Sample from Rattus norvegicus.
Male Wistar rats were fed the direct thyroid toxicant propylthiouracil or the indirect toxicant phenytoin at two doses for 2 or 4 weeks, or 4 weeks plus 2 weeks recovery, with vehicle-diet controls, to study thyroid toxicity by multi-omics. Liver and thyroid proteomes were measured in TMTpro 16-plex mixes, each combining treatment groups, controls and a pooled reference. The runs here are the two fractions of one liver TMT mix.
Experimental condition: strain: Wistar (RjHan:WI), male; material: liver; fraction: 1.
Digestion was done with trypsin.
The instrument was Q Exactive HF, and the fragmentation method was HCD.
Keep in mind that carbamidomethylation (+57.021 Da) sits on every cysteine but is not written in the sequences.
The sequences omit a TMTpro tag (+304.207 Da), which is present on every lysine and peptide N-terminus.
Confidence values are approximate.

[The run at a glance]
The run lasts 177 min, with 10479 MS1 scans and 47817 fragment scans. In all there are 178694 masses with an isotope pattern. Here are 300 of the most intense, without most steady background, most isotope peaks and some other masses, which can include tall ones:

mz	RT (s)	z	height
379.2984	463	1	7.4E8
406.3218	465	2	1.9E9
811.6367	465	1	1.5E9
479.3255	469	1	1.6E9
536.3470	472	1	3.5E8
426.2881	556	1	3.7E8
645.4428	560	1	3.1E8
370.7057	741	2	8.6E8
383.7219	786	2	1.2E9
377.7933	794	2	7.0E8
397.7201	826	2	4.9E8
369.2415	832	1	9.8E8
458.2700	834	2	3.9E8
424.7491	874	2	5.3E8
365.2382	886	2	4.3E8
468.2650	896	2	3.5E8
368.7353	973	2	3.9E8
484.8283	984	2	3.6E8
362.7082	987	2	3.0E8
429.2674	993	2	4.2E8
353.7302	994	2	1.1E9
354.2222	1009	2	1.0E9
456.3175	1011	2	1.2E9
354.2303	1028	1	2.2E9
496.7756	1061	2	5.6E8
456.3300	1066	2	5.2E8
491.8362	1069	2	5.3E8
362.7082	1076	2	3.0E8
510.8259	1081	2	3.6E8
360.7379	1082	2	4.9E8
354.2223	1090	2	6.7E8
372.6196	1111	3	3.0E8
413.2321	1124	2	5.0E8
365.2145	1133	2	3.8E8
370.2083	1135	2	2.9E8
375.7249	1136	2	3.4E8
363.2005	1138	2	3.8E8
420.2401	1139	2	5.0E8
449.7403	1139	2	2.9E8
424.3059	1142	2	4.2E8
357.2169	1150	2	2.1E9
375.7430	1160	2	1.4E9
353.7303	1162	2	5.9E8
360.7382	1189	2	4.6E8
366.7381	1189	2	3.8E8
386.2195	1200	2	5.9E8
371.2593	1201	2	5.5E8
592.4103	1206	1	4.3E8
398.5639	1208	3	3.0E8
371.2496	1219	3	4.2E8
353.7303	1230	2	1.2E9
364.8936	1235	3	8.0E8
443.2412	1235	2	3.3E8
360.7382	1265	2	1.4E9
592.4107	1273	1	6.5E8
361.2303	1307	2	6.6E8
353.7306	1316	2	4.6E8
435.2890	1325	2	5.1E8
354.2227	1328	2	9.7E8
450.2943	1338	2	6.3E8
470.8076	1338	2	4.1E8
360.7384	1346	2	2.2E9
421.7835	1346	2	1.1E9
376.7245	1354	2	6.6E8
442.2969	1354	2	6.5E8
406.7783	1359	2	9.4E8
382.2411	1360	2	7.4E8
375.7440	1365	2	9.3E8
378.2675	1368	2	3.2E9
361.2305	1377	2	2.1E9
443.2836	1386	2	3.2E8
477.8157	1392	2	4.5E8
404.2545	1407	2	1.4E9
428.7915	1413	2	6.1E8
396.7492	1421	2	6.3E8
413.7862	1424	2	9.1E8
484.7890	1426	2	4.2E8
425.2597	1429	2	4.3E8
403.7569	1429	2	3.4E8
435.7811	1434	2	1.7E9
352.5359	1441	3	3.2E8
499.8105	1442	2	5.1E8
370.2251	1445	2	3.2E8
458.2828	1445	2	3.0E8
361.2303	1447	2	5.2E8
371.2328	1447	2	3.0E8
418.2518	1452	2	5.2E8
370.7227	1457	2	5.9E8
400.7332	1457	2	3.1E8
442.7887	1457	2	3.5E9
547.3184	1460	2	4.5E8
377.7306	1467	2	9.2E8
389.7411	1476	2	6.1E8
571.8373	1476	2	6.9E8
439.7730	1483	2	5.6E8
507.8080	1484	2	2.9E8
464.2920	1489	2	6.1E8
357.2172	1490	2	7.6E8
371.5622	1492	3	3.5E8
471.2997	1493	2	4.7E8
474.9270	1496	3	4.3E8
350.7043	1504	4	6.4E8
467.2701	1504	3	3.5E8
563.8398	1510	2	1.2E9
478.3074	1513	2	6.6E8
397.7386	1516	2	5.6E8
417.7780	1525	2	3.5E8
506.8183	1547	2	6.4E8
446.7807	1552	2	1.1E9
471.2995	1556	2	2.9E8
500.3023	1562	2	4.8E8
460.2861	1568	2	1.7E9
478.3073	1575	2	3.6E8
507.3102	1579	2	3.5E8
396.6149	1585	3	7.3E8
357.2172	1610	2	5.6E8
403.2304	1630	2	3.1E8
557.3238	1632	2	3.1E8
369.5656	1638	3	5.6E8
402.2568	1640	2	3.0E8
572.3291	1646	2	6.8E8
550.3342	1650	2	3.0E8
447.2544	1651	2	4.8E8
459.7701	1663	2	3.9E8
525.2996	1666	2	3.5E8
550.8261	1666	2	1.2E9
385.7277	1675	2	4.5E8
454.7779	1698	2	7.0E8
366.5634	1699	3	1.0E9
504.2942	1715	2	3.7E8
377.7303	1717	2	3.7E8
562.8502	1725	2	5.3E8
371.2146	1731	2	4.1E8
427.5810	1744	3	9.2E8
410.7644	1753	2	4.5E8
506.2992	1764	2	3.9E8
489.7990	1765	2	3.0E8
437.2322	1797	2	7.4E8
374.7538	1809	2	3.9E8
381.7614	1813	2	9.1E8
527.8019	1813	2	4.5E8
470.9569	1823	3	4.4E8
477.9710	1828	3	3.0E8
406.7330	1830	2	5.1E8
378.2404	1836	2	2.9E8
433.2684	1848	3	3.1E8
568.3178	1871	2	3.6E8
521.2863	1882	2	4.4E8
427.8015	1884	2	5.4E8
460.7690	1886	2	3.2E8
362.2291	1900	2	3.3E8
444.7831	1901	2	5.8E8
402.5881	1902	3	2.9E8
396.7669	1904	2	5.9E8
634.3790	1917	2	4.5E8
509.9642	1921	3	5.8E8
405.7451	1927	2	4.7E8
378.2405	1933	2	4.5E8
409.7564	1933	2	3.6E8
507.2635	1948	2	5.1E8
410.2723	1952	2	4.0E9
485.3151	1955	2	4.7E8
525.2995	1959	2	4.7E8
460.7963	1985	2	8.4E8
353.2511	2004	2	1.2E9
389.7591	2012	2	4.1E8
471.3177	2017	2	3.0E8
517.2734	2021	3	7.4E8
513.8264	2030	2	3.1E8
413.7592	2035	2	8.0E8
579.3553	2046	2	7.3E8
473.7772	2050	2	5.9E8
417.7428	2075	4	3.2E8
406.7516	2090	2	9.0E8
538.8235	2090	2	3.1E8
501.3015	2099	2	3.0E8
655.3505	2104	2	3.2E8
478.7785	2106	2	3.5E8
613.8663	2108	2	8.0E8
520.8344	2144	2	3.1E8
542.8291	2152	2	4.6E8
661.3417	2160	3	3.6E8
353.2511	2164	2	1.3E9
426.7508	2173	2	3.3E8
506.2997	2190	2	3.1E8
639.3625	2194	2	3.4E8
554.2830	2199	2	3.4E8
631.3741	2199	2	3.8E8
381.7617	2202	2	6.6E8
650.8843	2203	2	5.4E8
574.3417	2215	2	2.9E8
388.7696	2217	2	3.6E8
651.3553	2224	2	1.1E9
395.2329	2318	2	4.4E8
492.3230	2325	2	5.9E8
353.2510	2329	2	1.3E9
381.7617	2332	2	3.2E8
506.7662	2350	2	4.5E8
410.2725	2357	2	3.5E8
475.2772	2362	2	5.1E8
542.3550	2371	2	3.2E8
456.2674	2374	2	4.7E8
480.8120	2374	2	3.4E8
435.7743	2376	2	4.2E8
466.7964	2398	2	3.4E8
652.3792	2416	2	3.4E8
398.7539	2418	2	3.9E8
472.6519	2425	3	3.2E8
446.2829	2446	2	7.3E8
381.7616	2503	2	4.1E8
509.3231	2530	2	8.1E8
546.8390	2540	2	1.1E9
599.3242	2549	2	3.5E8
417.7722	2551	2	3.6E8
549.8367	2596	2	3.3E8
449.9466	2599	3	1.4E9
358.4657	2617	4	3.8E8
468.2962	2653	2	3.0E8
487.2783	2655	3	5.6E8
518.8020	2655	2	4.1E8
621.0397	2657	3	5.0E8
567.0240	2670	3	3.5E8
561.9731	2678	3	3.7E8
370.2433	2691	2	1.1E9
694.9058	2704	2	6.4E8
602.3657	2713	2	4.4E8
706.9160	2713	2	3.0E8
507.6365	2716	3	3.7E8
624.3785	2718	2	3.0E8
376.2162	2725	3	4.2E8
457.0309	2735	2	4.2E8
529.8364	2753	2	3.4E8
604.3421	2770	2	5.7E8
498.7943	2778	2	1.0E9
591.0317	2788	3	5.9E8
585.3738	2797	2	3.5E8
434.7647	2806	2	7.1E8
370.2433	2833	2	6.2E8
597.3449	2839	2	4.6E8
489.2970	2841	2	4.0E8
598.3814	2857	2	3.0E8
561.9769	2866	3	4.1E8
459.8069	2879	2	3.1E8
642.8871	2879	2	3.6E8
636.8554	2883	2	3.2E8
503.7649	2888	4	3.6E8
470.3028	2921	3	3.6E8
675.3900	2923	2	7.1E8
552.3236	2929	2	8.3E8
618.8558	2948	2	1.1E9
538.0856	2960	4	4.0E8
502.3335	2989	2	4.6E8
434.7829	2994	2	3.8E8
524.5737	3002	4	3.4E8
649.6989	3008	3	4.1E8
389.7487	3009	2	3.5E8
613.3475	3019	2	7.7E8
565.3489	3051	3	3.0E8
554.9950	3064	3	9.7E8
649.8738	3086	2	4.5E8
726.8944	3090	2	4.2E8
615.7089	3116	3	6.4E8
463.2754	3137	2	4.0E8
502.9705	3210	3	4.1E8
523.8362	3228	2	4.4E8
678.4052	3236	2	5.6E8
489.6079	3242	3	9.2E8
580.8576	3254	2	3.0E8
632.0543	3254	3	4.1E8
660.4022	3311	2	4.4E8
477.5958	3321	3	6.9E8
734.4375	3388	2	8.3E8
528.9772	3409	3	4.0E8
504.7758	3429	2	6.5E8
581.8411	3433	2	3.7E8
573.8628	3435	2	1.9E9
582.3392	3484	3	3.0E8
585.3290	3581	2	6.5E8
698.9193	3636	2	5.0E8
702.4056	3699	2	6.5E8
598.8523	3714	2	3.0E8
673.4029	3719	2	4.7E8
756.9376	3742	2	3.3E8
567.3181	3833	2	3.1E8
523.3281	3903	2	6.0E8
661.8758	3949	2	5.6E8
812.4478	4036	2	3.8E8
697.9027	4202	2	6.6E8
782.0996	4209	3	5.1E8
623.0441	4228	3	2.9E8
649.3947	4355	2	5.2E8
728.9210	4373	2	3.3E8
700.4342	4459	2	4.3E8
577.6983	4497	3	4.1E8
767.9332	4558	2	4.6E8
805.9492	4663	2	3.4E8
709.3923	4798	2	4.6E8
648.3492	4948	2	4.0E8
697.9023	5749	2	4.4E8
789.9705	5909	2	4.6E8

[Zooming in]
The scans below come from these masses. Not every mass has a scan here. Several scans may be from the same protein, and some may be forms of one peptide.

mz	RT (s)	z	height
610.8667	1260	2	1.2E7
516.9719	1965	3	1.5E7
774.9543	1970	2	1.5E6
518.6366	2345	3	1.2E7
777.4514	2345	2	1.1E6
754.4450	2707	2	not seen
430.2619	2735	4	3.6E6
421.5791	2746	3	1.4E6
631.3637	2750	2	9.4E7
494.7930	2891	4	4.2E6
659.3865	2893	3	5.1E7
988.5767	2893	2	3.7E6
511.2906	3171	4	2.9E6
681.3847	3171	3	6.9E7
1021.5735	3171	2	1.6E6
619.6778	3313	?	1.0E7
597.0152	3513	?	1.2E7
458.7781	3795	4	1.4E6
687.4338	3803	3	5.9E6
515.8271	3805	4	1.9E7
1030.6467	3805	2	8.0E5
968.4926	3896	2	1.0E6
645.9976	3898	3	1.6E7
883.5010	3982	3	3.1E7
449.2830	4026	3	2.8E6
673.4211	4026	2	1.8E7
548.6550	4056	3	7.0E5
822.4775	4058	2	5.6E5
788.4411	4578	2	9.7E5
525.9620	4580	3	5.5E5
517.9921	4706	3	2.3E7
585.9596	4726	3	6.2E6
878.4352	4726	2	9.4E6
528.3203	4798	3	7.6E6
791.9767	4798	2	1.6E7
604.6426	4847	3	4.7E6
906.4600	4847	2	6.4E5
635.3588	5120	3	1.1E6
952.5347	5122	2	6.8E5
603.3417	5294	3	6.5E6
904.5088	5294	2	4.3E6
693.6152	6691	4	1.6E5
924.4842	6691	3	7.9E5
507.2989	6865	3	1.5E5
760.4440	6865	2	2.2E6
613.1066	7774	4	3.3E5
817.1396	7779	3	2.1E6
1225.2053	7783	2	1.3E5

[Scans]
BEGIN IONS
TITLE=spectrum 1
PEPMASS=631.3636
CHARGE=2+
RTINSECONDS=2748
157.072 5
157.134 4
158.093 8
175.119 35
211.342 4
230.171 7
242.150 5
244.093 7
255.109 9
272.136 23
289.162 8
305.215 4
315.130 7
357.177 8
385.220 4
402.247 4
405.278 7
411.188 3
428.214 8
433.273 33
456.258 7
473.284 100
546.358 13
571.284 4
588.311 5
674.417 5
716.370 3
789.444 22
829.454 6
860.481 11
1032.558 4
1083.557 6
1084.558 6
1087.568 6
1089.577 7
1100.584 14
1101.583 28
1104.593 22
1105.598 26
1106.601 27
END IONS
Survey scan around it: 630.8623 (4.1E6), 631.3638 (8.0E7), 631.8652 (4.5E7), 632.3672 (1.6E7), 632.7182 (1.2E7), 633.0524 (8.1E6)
Peak assignments:
y4+: 473.284
y1+: 175.119
b1+: 433.273
y2-NH3+: 272.136
b4+: 789.444
b2+: 546.358
b5+: 860.481
y1-NH3+: 158.093
IQDA internal: 428.214
y2+: 289.162
IQD internal: 357.177
QDA internal: 315.130
QD internal: 244.093
y4-NH3+: 456.258
a1+: 405.278
y7+: 829.454
y5+: 588.311
b3+: 674.417
IQ internal: 242.150
whole tag: 305.215
y3+: 402.247
y5-NH3+: 571.284
y3-NH3+: 385.220
y6+: 716.370
Best hit: QIQDAINR [0.99]

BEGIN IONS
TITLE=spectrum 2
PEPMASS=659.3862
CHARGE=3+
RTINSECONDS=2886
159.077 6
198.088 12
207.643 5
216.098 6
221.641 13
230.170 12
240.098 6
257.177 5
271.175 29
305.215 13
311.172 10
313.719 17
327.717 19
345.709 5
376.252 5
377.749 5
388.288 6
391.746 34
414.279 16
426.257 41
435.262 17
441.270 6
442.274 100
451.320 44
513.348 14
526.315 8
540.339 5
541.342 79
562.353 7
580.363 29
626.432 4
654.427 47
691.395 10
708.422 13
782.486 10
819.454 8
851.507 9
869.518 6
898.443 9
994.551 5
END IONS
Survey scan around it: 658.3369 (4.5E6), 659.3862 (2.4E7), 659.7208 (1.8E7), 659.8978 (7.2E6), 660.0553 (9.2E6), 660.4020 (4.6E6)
Peak assignments:
b1+: 442.274
b2+: 541.342
b3+: 654.427
y1+: 451.320
b5-H2O++: 426.257
b4++: 391.746
b2++: 271.175
y2+: 580.363
b3++: 327.717
b5++: 435.262
a1+: 414.279
a2+: 513.348
b1++: 221.641
y3+: 708.422
whole tag: 305.215
QS-H2O internal: 198.088
b4+: 782.486
y3-NH3+: 691.395
b5-H2O+: 851.507
b7-H2O++: 526.315
y4-NH3+: 819.454
y2-H2O+: 562.353
b5+: 869.518
SA internal: 159.077
QS internal: 216.098
y3-H2O++: 345.709
y6+: 994.551
a3+: 626.432
Best hit: HVIQSISAQQEK [0.99]

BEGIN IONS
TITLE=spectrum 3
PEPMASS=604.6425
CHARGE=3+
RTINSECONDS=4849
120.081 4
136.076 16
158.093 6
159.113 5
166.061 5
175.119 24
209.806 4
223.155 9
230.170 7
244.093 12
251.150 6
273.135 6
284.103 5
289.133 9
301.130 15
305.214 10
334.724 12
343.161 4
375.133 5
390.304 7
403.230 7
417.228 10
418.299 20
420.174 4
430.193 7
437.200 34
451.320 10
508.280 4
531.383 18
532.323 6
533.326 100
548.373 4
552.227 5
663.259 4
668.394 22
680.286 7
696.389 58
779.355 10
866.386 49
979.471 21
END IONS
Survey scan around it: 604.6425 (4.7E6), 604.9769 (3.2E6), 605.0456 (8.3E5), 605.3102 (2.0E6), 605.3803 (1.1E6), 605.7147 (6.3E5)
Peak assignments:
b2+: 533.326
b3+: 696.389
y7+: 866.386
y3+: 437.200
y1+: 175.119
a3+: 668.394
y8+: 979.471
b1+: 418.299
Y immonium: 136.076
YH internal: 301.130
QD internal: 244.093
b4++: 417.228
whole tag: 305.214
y6+: 779.355
y2-NH3+: 289.133
HI-CO internal: 223.155
SVQD internal: 430.193
a1+: 390.304
y5+: 680.286
y1-NH3+: 158.093
YH-CO internal: 273.135
HI internal: 251.150
y4+: 552.227
QDM internal: 375.133
VQD internal: 343.161
y5-NH3+: 663.259
b6-H2O++: 508.280
y3-NH3+: 420.174
Best hit: LDYHISVQDMMR [0.99]

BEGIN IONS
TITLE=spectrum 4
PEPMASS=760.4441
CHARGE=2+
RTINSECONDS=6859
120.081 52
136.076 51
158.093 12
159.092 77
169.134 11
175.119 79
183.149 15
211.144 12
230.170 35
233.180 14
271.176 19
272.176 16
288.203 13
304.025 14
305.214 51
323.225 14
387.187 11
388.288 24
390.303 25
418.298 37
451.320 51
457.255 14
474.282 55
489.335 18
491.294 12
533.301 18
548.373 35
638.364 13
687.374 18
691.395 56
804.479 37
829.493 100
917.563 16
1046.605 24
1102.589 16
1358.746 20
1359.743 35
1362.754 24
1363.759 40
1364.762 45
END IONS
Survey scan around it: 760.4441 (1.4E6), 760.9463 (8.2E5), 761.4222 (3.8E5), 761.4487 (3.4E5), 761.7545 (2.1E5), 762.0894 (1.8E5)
Peak assignments:
y6+: 829.493
y1+: 175.119
W immonium: 159.092
b4+: 691.395
y3+: 474.282
whole tag: 305.214
b1+: 418.298
b5+: 804.479
a3+: 548.373
a1+: 390.303
b7+: 1046.605
y2-NH3+: 271.176
b2+: 489.335
y9+: 1102.589
b6+: 917.563
y3-NH3+: 457.255
y2+: 288.203
y1-NH3+: 158.093
ASDL internal: 387.187
Best hit: LASDLLEWIR [0.99]

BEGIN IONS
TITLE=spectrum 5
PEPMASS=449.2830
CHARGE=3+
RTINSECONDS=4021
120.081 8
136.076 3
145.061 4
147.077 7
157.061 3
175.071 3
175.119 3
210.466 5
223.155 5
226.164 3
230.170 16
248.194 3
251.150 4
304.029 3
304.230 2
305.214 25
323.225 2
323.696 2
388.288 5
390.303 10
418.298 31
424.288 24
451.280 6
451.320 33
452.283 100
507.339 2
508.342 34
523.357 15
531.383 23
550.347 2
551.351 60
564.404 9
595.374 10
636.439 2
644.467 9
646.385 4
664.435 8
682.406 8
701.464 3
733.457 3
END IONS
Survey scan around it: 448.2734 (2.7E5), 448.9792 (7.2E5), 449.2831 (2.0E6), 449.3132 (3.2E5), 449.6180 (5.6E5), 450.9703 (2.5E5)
Peak assignments:
b1+: 452.283
b2+: 551.351
y2+: 508.342
y1+: 451.320
whole tag: 305.214
a1+: 424.288
a2+: 523.357
y3+: 595.374
b3+: 664.435
y4+: 682.406
F immonium: 120.081
SS-CO internal: 147.077
SG internal: 145.061
b4-H2O+: 733.457
SS internal: 175.071
SS-H2O internal: 157.061
y1++: 226.164
a3+: 636.439
Best hit: FVLSSGK [0.99]

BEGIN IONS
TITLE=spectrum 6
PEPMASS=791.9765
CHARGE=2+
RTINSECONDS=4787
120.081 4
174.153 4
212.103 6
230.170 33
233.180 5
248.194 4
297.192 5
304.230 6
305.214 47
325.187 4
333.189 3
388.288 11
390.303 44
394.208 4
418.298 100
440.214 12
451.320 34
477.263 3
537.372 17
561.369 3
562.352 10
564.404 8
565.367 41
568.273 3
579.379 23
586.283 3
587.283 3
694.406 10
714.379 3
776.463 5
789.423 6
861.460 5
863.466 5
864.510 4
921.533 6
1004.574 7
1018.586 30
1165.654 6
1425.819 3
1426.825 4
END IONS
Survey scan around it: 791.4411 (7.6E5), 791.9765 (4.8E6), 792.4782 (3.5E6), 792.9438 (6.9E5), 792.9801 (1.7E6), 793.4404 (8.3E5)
Peak assignments:
b1+: 418.298
whole tag: 305.214
a1+: 390.303
b2+: 565.367
y1+: 451.320
y7+: 1018.586
y2+: 579.379
a2+: 537.372
PGGLD internal: 440.214
y2-NH3+: 562.352
y3+: 694.406
b7+: 1004.574
y6+: 921.533
y8+: 1165.654
PGG internal: 212.103
b5+: 776.463
PGGL internal: 325.187
y5+: 864.510
F immonium: 120.081
PGGLDQ internal: 568.273
y2-H2O+: 561.369
Best hit: LFPGGLDQK [0.99]

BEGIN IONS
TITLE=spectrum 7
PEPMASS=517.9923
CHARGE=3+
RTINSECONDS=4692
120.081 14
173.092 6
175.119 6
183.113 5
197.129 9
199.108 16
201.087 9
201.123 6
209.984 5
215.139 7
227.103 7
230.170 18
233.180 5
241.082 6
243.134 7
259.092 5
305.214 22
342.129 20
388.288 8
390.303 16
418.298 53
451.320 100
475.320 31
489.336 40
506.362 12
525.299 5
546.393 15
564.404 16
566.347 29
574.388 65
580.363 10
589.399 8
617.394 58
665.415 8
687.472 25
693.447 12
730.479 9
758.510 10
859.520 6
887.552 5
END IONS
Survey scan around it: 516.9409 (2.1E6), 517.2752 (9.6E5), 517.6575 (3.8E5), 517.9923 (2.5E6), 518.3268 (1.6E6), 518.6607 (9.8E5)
Peak assignments:
y1+: 451.320
b3+: 617.394
b1+: 418.298
b2+: 489.336
whole tag: 305.214
a1+: 390.303
y2+: 564.404
y2-H2O+: 546.393
y3+: 693.447
b4+: 730.479
a3+: 589.399
LE internal: 243.134
LE-CO internal: 215.139
b5+: 859.520
EE-H2O internal: 241.082
EE internal: 259.092
Best hit: IAQLEEIK [0.99]

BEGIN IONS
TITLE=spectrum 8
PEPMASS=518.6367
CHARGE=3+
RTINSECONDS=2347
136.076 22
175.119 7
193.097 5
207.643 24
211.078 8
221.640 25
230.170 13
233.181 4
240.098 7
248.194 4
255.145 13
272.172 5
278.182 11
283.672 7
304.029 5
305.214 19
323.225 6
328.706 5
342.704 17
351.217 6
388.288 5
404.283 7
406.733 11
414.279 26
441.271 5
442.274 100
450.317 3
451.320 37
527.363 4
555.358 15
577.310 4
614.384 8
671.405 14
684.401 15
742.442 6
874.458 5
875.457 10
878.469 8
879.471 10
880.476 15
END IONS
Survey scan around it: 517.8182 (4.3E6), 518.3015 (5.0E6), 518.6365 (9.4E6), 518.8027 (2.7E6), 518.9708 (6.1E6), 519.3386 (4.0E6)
Peak assignments:
b1+: 442.274
y1+: 451.320
a1+: 414.279
b1++: 221.640
Y immonium: 136.076
whole tag: 305.214
b3++: 342.704
b3+: 684.401
b2+: 555.358
y3+: 671.405
b2++: 278.182
b4++: 406.733
y2+: 614.384
y4+: 742.442
a2+: 527.363
Best hit: HLEQAGYK [0.99]

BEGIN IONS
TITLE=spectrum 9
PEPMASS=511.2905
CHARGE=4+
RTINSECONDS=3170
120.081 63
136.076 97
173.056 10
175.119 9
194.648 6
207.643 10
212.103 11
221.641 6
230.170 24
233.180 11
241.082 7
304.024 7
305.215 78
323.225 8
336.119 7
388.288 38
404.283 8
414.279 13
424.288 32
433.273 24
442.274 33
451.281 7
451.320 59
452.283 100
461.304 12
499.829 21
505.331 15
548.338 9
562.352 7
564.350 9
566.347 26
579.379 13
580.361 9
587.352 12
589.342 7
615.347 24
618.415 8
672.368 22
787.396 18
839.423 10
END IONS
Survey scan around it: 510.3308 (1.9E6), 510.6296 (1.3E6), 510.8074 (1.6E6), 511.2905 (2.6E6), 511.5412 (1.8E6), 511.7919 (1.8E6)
Peak assignments:
b1+: 452.283
Y immonium: 136.076
whole tag: 305.215
F immonium: 120.081
y1+: 451.320
a1+: 424.288
y2+: 566.347
b2+: 615.347
b3+: 672.368
y3++: 499.829
b4+: 787.396
a2+: 587.352
GD internal: 173.056
y2-H2O+: 548.338
y4++: 564.350
YGD internal: 336.119
EK internal: 562.352
Best hit: FYGDQEKDK [0.99]

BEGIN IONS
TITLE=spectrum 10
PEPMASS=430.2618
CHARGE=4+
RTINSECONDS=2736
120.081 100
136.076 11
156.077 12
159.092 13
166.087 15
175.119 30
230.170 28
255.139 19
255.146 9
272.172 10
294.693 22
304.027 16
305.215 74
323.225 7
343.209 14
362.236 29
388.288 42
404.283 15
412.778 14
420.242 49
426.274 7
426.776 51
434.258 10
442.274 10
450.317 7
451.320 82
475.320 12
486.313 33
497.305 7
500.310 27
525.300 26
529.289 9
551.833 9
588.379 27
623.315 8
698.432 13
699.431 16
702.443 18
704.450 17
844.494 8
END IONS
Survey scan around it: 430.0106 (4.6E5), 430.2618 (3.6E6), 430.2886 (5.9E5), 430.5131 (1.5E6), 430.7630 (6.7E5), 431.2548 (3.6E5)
Peak assignments:
y1+: 451.320
whole tag: 305.215
b3+: 588.379
y6++: 497.305
Best hit: SPVHVGETRK [0.30]

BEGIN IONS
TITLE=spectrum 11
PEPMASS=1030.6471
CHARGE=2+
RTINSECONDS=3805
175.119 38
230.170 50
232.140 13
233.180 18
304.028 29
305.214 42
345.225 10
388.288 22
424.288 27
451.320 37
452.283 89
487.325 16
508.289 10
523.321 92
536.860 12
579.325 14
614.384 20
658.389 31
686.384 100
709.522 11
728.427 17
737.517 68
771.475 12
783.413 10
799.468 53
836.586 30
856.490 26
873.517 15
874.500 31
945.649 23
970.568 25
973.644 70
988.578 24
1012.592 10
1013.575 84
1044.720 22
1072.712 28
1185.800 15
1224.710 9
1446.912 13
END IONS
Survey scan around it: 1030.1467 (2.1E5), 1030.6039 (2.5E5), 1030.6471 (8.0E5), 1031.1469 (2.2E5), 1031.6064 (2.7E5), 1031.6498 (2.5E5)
Peak assignments:
b3+: 973.644
b1+: 737.517
whole tag: 305.214
y1+: 451.320
b2+: 836.586
b4+: 1072.712
y5+: 988.578
a3+: 945.649
a4+: 1044.720
y2+: 614.384
y3+: 728.427
b5+: 1185.800
b7+: 1446.912
b4++: 536.860
a1+: 709.522
y7+: 1224.710
Best hit: KVHVIFNYK [0.99]

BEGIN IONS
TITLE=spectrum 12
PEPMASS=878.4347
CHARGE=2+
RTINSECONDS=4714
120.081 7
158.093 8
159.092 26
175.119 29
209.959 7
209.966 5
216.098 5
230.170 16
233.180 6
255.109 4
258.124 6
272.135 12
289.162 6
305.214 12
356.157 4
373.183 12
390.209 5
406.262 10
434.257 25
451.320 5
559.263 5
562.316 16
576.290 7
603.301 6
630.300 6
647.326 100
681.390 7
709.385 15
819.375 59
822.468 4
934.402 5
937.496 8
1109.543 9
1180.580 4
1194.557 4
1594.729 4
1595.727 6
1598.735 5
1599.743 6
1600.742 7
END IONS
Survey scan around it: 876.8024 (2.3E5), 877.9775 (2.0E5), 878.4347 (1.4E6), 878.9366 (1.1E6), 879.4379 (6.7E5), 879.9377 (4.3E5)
Peak assignments:
y5+: 647.326
y7+: 819.375
y1+: 175.119
W immonium: 159.092
b1+: 434.257
b2+: 562.316
b3+: 709.385
whole tag: 305.214
y2-NH3+: 272.135
y3-NH3+: 373.183
a1+: 406.262
b7+: 1109.543
y1-NH3+: 158.093
b5+: 937.496
y4+: 576.290
a3+: 681.390
F immonium: 120.081
AW internal: 258.124
y2+: 289.162
y5-NH3+: 630.300
y8+: 934.402
y3+: 390.209
y4-NH3+: 559.263
TN internal: 216.098
b4+: 822.468
y10+: 1194.557
b8+: 1180.580
Best hit: EQFLDGDAWTNR [0.99]

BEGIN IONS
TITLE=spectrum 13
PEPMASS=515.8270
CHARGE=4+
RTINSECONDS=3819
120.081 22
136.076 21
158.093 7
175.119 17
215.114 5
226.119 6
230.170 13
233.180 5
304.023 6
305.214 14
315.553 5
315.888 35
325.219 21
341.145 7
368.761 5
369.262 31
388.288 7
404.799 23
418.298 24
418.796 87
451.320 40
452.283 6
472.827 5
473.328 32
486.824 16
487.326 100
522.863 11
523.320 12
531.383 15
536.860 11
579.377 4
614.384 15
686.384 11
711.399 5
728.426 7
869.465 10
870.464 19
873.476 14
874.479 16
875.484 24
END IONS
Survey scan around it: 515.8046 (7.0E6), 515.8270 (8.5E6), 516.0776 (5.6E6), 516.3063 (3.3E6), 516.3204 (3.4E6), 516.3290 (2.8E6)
The same neutral mass as scan 11, in a different charge state and at about the same time. The peaks in common include scan 11's b4++, y1+, y2+ and y3+.
Peak assignments:
b3++: 487.326
b2++: 418.796
y1+: 451.320
b1++: 369.262
F immonium: 120.081
Y immonium: 136.076
b3+++: 325.219
y2+: 614.384
whole tag: 305.214
b4++: 536.860
y3+: 728.426
y3-NH3+: 711.399
Best hit: KVHVIFNYK [0.99]

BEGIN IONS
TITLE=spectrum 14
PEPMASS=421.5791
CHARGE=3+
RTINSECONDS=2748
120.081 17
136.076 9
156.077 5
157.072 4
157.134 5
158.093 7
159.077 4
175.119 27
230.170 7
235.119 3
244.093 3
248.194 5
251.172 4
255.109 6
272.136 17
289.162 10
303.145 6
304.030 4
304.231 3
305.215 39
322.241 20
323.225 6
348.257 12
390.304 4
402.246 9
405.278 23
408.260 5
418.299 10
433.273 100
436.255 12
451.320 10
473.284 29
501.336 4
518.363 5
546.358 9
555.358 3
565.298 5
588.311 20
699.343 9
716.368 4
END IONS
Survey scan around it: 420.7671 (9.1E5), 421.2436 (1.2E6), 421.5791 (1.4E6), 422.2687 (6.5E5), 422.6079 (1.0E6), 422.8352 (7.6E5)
Peak assignments:
b1+: 433.273
whole tag: 305.215
y4+: 473.284
y1+: 175.119
a1+: 405.278
y5+: 588.311
y2-NH3+: 272.136
y2+: 289.162
b2+: 546.358
y3+: 402.246
y6-NH3+: 699.343
y1-NH3+: 158.093
a2+: 518.363
y6+: 716.368
QD internal: 244.093
Best hit: QIQDAINR picked at isotope +1 [0.99]

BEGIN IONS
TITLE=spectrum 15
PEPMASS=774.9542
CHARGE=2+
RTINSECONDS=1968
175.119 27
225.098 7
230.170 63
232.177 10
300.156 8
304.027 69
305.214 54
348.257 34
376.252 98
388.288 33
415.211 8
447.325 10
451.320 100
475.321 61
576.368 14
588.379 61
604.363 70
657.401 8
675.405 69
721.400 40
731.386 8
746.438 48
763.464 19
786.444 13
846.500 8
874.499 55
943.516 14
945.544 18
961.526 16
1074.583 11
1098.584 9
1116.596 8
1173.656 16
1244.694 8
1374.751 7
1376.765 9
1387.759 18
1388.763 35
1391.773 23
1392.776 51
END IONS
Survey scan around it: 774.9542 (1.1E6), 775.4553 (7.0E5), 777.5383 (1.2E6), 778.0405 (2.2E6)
Peak assignments:
y1+: 451.320
b1+: 376.252
b3+: 604.363
b4+: 675.405
y2+: 588.379
b2+: 475.321
b6+: 874.499
whole tag: 305.214
b5+: 746.438
a1+: 348.257
y6+: 945.544
y8+: 1173.656
b7+: 961.526
b7-H2O+: 943.516
a3+: 576.368
y4-NH3+: 786.444
y7+: 1074.583
a2+: 447.325
b8+: 1098.584
VEA internal: 300.156
a6+: 846.500
y3-H2O+: 657.401
SH internal: 225.098
Best hit: AVEAAQSHK [0.99]

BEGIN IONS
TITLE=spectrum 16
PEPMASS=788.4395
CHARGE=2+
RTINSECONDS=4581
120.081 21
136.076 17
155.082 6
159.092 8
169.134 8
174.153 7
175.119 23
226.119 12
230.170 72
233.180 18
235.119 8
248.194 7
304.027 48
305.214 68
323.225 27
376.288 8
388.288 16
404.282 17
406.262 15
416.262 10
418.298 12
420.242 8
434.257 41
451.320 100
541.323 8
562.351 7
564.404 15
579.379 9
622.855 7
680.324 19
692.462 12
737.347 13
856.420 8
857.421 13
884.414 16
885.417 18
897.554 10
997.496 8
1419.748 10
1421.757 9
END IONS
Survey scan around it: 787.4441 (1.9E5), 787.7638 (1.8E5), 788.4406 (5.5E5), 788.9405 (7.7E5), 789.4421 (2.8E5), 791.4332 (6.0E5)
Peak assignments:
y1+: 451.320
whole tag: 305.214
b1+: 434.257
F immonium: 120.081
b3+: 680.324
b5+ 13C: 885.417
b5+: 884.414
a1+: 406.262
b4+: 737.347
y3+: 692.462
y2+: 579.379
b6+: 997.496
a5+: 856.420
y2-NH3+: 562.351
Best hit: EMDGFLQK [0.99]

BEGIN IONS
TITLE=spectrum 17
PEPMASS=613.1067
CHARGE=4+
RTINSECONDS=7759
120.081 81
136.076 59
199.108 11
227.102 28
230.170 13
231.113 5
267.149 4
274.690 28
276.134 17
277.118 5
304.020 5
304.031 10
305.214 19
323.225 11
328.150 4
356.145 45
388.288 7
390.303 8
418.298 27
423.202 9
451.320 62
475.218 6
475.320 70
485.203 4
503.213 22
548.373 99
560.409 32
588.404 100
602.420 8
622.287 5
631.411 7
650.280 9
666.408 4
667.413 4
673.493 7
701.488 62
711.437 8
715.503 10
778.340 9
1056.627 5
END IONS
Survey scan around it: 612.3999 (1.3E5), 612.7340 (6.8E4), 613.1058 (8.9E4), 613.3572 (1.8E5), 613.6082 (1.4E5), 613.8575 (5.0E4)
Peak assignments:
b3+: 588.404
y2+: 548.373
F immonium: 120.081
b2+: 475.320
b4+: 701.488
y1+: 451.320
Y immonium: 136.076
PEE internal: 356.145
a3+: 560.409
y2++: 274.690
PE internal: 227.102
b1+: 418.298
PEEF internal: 503.213
whole tag: 305.214
FQ internal: 276.134
PE-CO internal: 199.108
PEEFFQ internal: 778.340
FFQ internal: 423.202
PEEFF internal: 650.280
y3+: 711.437
a1+: 390.303
a4+: 673.493
b7+: 1056.627
EF internal: 277.118
Best hit: LGLIPEEFFQFLYPK [0.99]

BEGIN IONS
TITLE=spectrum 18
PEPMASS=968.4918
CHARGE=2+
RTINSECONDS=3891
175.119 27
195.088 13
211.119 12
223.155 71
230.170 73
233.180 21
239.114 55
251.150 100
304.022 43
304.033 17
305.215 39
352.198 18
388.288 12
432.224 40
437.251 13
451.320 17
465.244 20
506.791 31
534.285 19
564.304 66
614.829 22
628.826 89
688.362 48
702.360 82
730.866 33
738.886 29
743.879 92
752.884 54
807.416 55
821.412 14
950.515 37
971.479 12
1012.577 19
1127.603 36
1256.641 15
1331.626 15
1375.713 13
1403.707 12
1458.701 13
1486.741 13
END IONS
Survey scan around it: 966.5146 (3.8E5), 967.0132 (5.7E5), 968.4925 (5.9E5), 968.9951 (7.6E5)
Peak assignments:
b7-H2O++: 743.879
b5++: 628.826
b6++: 702.360
b7++: 752.884
y3+: 432.224
whole tag: 305.215
b4+: 1127.603
b1+: 465.244
b3+: 1012.577
THL internal: 352.198
b5+: 1256.641
b8++: 821.412
a1+: 437.251
a6+: 1375.713
b7-H2O+: 1486.741
b6+: 1403.707
Best hit: CKDDEFTHLY [0.99]

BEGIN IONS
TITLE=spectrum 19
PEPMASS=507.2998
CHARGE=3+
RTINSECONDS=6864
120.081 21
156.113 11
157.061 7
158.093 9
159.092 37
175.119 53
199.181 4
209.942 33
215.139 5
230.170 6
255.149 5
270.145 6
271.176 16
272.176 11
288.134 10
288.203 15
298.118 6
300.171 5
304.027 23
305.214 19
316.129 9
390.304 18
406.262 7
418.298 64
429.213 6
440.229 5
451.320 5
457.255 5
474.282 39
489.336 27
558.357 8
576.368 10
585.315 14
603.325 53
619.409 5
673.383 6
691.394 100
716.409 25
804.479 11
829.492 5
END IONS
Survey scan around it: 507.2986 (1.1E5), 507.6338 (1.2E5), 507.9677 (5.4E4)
Same neutral mass as scan 4, at another charge and at about the same time. Recurring here: that scan's b1+, b2+, b4+, b5+, y1+, y2+, y3+ and y6+.
Peak assignments:
b4+: 691.394
b1+: 418.298
y1+: 175.119
y4+: 603.325
y3+: 474.282
W immonium: 159.092
b2+: 489.336
y5+: 716.409
whole tag: 305.214
a1+: 390.304
y2-NH3+: 271.176
y2+: 288.203
y4-H2O+: 585.315
WI-CO internal: 272.176
b5+: 804.479
b3+: 576.368
EW-CO internal: 288.134
y1-NH3+: 158.093
EW internal: 316.129
b3-H2O+: 558.357
LEW internal: 429.213
b4-H2O+: 673.383
EW-H2O internal: 298.118
y3-NH3+: 457.255
y6+: 829.492
WI internal: 300.171
Best hit: LASDLLEWIR [0.99]

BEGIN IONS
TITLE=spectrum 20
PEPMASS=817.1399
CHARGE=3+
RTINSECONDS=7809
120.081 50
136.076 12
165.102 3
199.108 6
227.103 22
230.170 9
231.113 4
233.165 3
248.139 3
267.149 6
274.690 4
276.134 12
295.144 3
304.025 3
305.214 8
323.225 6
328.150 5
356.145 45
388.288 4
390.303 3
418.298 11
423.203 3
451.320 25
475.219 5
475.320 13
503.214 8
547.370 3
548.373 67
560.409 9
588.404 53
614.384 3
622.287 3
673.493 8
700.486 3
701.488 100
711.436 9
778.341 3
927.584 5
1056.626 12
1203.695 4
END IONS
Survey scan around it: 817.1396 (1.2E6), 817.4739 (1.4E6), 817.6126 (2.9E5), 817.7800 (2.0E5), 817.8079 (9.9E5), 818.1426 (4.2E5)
The same neutral mass as scan 17, at another charge. The peaks in common include that scan's b2+, b3+, b4+, b7+, y1+, y2+, y2++ and y3+.
Peak assignments:
b4+: 701.488
y2+: 548.373
b3+: 588.404
F immonium: 120.081
PEE internal: 356.145
y1+: 451.320
PE internal: 227.103
b2+: 475.320
Y immonium: 136.076
b7+: 1056.626
FQ internal: 276.134
b1+: 418.298
y3+: 711.436
a3+: 560.409
PEEF internal: 503.214
a4+: 673.493
whole tag: 305.214
PE-CO internal: 199.108
FF-CO internal: 267.149
b6+: 927.584
b8+: 1203.695
y2++: 274.690
PEEFFQ internal: 778.341
FFQ internal: 423.203
a1+: 390.303
FQ-CO internal: 248.139
FF internal: 295.144
Best hit: LGLIPEEFFQFLYPK [0.99]

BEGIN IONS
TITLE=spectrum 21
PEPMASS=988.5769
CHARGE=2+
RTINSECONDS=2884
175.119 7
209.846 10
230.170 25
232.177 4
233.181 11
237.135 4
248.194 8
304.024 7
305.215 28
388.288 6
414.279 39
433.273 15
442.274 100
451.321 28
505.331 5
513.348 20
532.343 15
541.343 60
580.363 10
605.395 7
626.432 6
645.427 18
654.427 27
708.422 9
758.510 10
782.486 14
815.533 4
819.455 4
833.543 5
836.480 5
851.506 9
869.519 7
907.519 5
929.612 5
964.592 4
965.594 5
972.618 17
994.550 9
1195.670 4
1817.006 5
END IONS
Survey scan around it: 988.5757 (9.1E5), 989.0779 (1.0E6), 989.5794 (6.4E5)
Same neutral mass as scan 2, in a different charge state and at about the same time. Shared peaks include that scan's b2+, b3+, b4+, b5+, y1+, y2+, y3+ and y6+.
Peak assignments:
b1+: 442.274
b2+: 541.343
a1+: 414.279
y1+: 451.321
whole tag: 305.215
b3+: 654.427
a2+: 513.348
b4+: 782.486
y2+: 580.363
y6+: 994.550
y3+: 708.422
b5-H2O+: 851.506
b5+: 869.519
a3+: 626.432
y5+: 907.519
y4+: 836.480
b6-H2O+: 964.592
y4-NH3+: 819.455
Best hit: HVIQSISAQQEK [0.99]

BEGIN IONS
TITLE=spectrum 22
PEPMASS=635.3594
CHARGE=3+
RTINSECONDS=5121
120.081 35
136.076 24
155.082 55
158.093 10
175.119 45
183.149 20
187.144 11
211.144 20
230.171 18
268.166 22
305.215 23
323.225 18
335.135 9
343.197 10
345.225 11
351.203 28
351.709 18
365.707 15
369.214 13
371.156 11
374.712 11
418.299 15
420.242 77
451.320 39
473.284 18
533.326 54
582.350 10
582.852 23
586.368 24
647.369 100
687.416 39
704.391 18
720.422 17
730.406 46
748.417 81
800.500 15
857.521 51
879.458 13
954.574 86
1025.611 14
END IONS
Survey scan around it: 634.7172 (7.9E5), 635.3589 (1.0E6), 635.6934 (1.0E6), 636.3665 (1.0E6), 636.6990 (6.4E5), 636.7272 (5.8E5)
Peak assignments:
b3+: 647.369
y9+: 954.574
b4+: 748.417
b1+: 420.242
PG internal: 155.082
b2+: 533.326
y8+: 857.521
b4-H2O+: 730.406
y1+: 175.119
y6+: 687.416
y5+: 586.368
whole tag: 305.215
PGL internal: 268.166
y4+: 473.284
a4+: 720.422
y7+: 800.500
y10+: 1025.611
b5+: 879.458
PGLT internal: 369.214
y3+: 345.225
y1-NH3+: 158.093
TIQ internal: 343.197
Best hit: DLNTMAPGLTIQAVR [0.99]

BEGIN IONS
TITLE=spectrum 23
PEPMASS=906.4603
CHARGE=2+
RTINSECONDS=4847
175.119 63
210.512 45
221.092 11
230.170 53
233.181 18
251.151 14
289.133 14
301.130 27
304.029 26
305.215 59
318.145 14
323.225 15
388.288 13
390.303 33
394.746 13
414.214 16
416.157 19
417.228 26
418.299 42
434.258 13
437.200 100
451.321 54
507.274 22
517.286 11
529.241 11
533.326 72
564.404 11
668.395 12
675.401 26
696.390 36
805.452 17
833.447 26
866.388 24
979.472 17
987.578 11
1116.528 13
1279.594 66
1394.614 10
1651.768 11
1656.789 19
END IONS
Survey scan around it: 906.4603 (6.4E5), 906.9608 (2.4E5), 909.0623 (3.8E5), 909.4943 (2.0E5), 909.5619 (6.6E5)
Same neutral mass as scan 3, at another charge and at about the same time. Shared peaks include scan 3's b1+, b2+, b3+, y1+, y3+, y7+ and y8+.
Peak assignments:
y3+: 437.200
b2+: 533.326
y10+: 1279.594
y1+: 175.119
whole tag: 305.215
b1+: 418.299
b3+: 696.390
a1+: 390.303
YH internal: 301.130
b4+: 833.447
y7+: 866.388
DYH internal: 416.157
y8+: 979.472
a4+: 805.452
YHI internal: 414.214
HI internal: 251.151
y2-NH3+: 289.133
y9+: 1116.528
a3+: 668.395
DYHI internal: 529.241
b6++: 517.286
y11+: 1394.614
Best hit: LDYHISVQDMMR [0.99]

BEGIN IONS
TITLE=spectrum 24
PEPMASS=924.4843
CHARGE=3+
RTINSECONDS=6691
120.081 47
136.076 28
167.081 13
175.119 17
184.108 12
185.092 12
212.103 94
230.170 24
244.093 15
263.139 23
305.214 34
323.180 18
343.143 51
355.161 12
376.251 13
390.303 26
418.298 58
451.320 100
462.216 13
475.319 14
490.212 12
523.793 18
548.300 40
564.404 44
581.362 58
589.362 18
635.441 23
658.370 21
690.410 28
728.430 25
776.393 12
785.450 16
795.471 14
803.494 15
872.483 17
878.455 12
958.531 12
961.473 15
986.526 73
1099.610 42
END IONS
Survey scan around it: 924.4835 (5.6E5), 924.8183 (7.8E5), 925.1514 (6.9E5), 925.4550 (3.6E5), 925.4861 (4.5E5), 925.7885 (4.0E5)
Peak assignments:
y1+: 451.320
PN internal: 212.103
b6+: 986.526
b1+: 418.298
b2+: 581.362
PNM internal: 343.143
F immonium: 120.081
y2+: 564.404
b7+: 1099.610
whole tag: 305.214
Y immonium: 136.076
a1+: 390.303
b3+: 728.430
y3+: 635.441
b5+: 872.483
b4+: 785.450
y4+: 795.471
PN-CO internal: 184.108
PNMF internal: 490.212
a6+: 958.531
Best hit: IYFGSNIPNMFVDSSCALK [0.99]

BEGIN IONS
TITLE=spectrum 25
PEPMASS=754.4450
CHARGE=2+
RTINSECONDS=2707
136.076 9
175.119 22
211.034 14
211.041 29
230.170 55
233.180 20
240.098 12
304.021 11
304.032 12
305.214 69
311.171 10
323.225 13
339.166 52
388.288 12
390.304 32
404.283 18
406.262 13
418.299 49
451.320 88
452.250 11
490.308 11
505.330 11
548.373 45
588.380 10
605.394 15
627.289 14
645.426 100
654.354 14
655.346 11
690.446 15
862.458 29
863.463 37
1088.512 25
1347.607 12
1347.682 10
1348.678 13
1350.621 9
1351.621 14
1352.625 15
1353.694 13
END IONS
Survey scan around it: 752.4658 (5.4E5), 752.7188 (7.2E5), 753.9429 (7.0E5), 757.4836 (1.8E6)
Peak assignments:
y3+: 645.426
y1+: 451.320
whole tag: 305.214
b1+: 418.299
y2+: 548.373
b5+ 13C: 863.463
a1+: 390.304
b5+: 862.458
a3+: 605.394
b2+: 505.330
Best hit: LSQNDPPK picked at isotope +1 [0.98]

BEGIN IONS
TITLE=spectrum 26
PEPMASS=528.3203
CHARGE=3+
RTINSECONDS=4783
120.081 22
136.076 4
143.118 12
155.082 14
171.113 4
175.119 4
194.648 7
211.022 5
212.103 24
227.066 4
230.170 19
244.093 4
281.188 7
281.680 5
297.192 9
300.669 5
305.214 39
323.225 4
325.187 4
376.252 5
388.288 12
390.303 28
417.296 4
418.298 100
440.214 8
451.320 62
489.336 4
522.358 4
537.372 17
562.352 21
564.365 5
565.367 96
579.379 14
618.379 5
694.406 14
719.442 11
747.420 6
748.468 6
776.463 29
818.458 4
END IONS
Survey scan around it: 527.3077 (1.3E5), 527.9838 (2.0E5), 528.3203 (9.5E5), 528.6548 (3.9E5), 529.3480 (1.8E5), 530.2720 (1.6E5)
The same neutral mass as scan 6, in a different charge state and at about the same time. Shared peaks include that scan's b1+, b2+, b5+, y1+, y2+ and y3+.
Peak assignments:
b1+: 418.298
b2+: 565.367
y1+: 451.320
whole tag: 305.214
b5+: 776.463
a1+: 390.303
PGG internal: 212.103
F immonium: 120.081
y2-NH3+: 562.352
a2+: 537.372
y2+: 579.379
PG internal: 155.082
y3+: 694.406
GL-CO internal: 143.118
b4+: 719.442
PGGLD internal: 440.214
a5+: 748.468
y2-NH3++: 281.680
GL internal: 171.113
PGGL internal: 325.187
DQ internal: 244.093
Best hit: LFPGGLDQK [0.99]

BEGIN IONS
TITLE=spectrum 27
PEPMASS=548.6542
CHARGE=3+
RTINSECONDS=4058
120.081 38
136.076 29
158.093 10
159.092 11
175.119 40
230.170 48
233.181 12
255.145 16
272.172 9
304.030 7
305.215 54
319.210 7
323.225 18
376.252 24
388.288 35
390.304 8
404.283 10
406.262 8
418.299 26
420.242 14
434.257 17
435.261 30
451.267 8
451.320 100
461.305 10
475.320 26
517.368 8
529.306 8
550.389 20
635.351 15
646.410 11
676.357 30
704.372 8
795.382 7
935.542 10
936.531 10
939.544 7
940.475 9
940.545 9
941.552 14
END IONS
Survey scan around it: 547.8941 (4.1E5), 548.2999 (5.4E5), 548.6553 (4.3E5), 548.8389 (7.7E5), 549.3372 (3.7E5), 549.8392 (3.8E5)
Peak assignments:
y1+: 451.320
whole tag: 305.215
b2+: 475.320
b1+: 376.252
y2+: 550.389
b3+: 635.351
b4+: 795.382
Best hit: AVCCLSVVK [0.99]

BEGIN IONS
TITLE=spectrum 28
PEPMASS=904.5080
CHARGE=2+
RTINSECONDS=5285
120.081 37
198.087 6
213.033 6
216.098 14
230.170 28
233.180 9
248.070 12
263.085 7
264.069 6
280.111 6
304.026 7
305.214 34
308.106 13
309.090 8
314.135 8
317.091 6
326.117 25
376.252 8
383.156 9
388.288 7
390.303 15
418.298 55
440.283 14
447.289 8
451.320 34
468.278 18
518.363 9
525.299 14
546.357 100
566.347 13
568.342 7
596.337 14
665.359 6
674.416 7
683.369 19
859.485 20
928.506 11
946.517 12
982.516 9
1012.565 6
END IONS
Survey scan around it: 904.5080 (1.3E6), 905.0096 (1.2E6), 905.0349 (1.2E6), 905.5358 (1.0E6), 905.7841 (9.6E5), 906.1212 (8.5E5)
Peak assignments:
F immonium: 120.081
whole tag: 305.214
y1+: 451.320
b4+: 683.369
b1+: 468.278
b3+: 596.337
b2+: 525.299
GAS internal: 216.098
a1+: 440.283
y2+: 566.347
b7+: 982.516
a3+: 568.342
y6+: 1012.565
b4-H2O+: 665.359
GAS-H2O internal: 198.087
Best hit: YGASIGEFIDK [0.99]

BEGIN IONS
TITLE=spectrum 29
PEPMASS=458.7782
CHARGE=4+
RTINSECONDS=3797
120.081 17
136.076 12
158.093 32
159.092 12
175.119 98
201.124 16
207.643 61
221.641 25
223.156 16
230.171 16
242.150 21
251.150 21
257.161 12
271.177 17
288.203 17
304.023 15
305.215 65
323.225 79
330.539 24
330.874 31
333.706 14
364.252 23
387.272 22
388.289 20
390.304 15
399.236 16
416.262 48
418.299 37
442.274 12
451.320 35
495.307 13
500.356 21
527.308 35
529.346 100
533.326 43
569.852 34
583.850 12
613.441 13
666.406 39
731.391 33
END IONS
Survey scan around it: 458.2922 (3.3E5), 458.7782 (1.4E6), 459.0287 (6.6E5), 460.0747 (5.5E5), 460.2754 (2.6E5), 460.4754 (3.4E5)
Peak assignments:
y4+: 529.346
y1+: 175.119
whole tag: 305.215
y1-NH3+: 158.093
y8+++: 330.874
b1++: 221.641
y2+: 288.203
b2++: 271.177
b1+: 442.274
Best hit: HVGSRRPHAQLLR picked at isotope +1 [0.45]; else IFTLM(+15.99)VEINK [0.15]
More than one sequence is compatible with the scan.

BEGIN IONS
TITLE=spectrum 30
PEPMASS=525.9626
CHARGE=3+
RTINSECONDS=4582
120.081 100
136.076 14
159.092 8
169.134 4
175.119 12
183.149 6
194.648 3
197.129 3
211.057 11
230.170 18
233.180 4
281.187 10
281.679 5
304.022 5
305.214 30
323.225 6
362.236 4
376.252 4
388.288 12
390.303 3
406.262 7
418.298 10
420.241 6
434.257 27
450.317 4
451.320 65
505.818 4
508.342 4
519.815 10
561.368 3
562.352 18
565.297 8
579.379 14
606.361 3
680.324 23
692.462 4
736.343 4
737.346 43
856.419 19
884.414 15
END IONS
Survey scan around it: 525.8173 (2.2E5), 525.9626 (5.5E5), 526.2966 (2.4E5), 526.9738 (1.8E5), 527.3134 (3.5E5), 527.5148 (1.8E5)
Same neutral mass as scan 16, in a different charge state and at about the same time. Recurring here: scan 16's b1+, b3+, b4+, b5+, y1+, y2+ and y3+.
Peak assignments:
F immonium: 120.081
y1+: 451.320
b4+: 737.346
whole tag: 305.214
b1+: 434.257
b3+: 680.324
a5+: 856.419
y2-NH3+: 562.352
b5+: 884.414
y2+: 579.379
b2+: 565.297
a1+: 406.262
y2-NH3++: 281.679
y3+: 692.462
y2-H2O+: 561.368
Best hit: EMDGFLQK [0.99]

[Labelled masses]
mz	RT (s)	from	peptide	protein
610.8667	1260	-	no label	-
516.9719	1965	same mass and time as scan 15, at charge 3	AVEAAQSHK	Gpt2
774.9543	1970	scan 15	AVEAAQSHK	Gpt2
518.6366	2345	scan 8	HLEQAGYK	Pmm2
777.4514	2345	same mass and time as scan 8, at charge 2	HLEQAGYK	Pmm2
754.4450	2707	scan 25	LSQNDPPK picked at isotope +1	THUMP domain containing 1 (A0ABK0LET2)
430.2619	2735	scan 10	SPVHVGETRK (only a guess)	Trim24, if the peptide is right
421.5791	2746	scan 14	QIQDAINR picked at isotope +1	Atp5pb
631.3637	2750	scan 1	QIQDAINR	Atp5pb
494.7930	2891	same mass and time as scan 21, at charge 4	HVIQSISAQQEK	Atp5pb
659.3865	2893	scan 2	HVIQSISAQQEK	Atp5pb
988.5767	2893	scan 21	HVIQSISAQQEK	Atp5pb
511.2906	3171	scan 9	FYGDQEKDK	Calr
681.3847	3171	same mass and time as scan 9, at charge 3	FYGDQEKDK	Calr
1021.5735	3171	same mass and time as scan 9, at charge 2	FYGDQEKDK	Calr
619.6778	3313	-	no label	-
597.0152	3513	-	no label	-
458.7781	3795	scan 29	HVGSRRPHAQLLR picked at isotope +1 (only a guess)	-
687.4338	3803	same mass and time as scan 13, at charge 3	KVHVIFNYK	Calr
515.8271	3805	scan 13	KVHVIFNYK	Calr
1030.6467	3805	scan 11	KVHVIFNYK	Calr
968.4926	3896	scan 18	CKDDEFTHLY	Calr
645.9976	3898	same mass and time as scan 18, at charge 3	CKDDEFTHLY	Calr
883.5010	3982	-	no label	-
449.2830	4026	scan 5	FVLSSGK	Calr
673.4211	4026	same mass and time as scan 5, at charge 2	FVLSSGK	Calr
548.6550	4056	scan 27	AVCCLSVVK	THUMP domain containing 1 (A0ABK0LET2)
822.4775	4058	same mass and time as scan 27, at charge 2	AVCCLSVVK	THUMP domain containing 1 (A0ABK0LET2)
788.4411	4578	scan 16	EMDGFLQK	Pmm2
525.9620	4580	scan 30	EMDGFLQK	Pmm2
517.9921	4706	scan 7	IAQLEEIK	Atp5pb
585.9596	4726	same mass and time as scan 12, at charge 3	EQFLDGDAWTNR	Calr
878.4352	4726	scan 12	EQFLDGDAWTNR	Calr
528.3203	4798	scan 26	LFPGGLDQK	Calr
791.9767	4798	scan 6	LFPGGLDQK	Calr
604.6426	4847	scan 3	LDYHISVQDMMR	Atp5pb
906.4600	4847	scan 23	LDYHISVQDMMR	Atp5pb
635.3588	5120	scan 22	DLNTMAPGLTIQAVR	Erlin1
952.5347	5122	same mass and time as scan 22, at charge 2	DLNTMAPGLTIQAVR	Erlin1
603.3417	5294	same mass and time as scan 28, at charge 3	YGASIGEFIDK	Atp5pb
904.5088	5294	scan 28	YGASIGEFIDK	Atp5pb
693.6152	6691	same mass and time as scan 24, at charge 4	IYFGSNIPNMFVDSSCALK	Erlin1
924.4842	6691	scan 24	IYFGSNIPNMFVDSSCALK	Erlin1
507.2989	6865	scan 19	LASDLLEWIR	Actn4 (or a close relative)
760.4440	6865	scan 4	LASDLLEWIR	Actn4 (or a close relative)
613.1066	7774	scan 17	LGLIPEEFFQFLYPK	Atp5pb
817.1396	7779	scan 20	LGLIPEEFFQFLYPK	Atp5pb
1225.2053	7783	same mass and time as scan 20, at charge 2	LGLIPEEFFQFLYPK	Atp5pb

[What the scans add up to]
- Scans 1, 2, 3, 7, 14, 17, 20, 21, 23 and 28: 6 peptides of ATP synthase peripheral stalk subunit b, mitochondrial (Atp5pb, P19511). These scans cover residues 56-70, 116-126, 132-139, 145-152, 197-208 and 222-233 of its 256 residues.
- Scans 5, 6, 9, 11, 12, 13, 18 and 26: 6 peptides of Calreticulin (Calr, P18418). These scans cover residues 25-36, 49-64, 112-120, 143-151 and 163-172 of its 416 residues.
- Scans 8, 16 and 30: 2 peptides of Phosphomannomutase (Pmm2, B5DF46). These scans cover residues 23-30 and 191-198 of its 242 residues.
- Scans 22 and 24: 2 peptides of Erlin-1 (Erlin1, B1WBY7). These scans cover residues 222-236 and 362-380 of its 413 residues.
- Scans 25 and 27: 2 peptides of THUMP domain containing 1 (AABR07005588.1, A0ABK0LET2). These scans cover residues 246-254 and 294-301 of its 354 residues.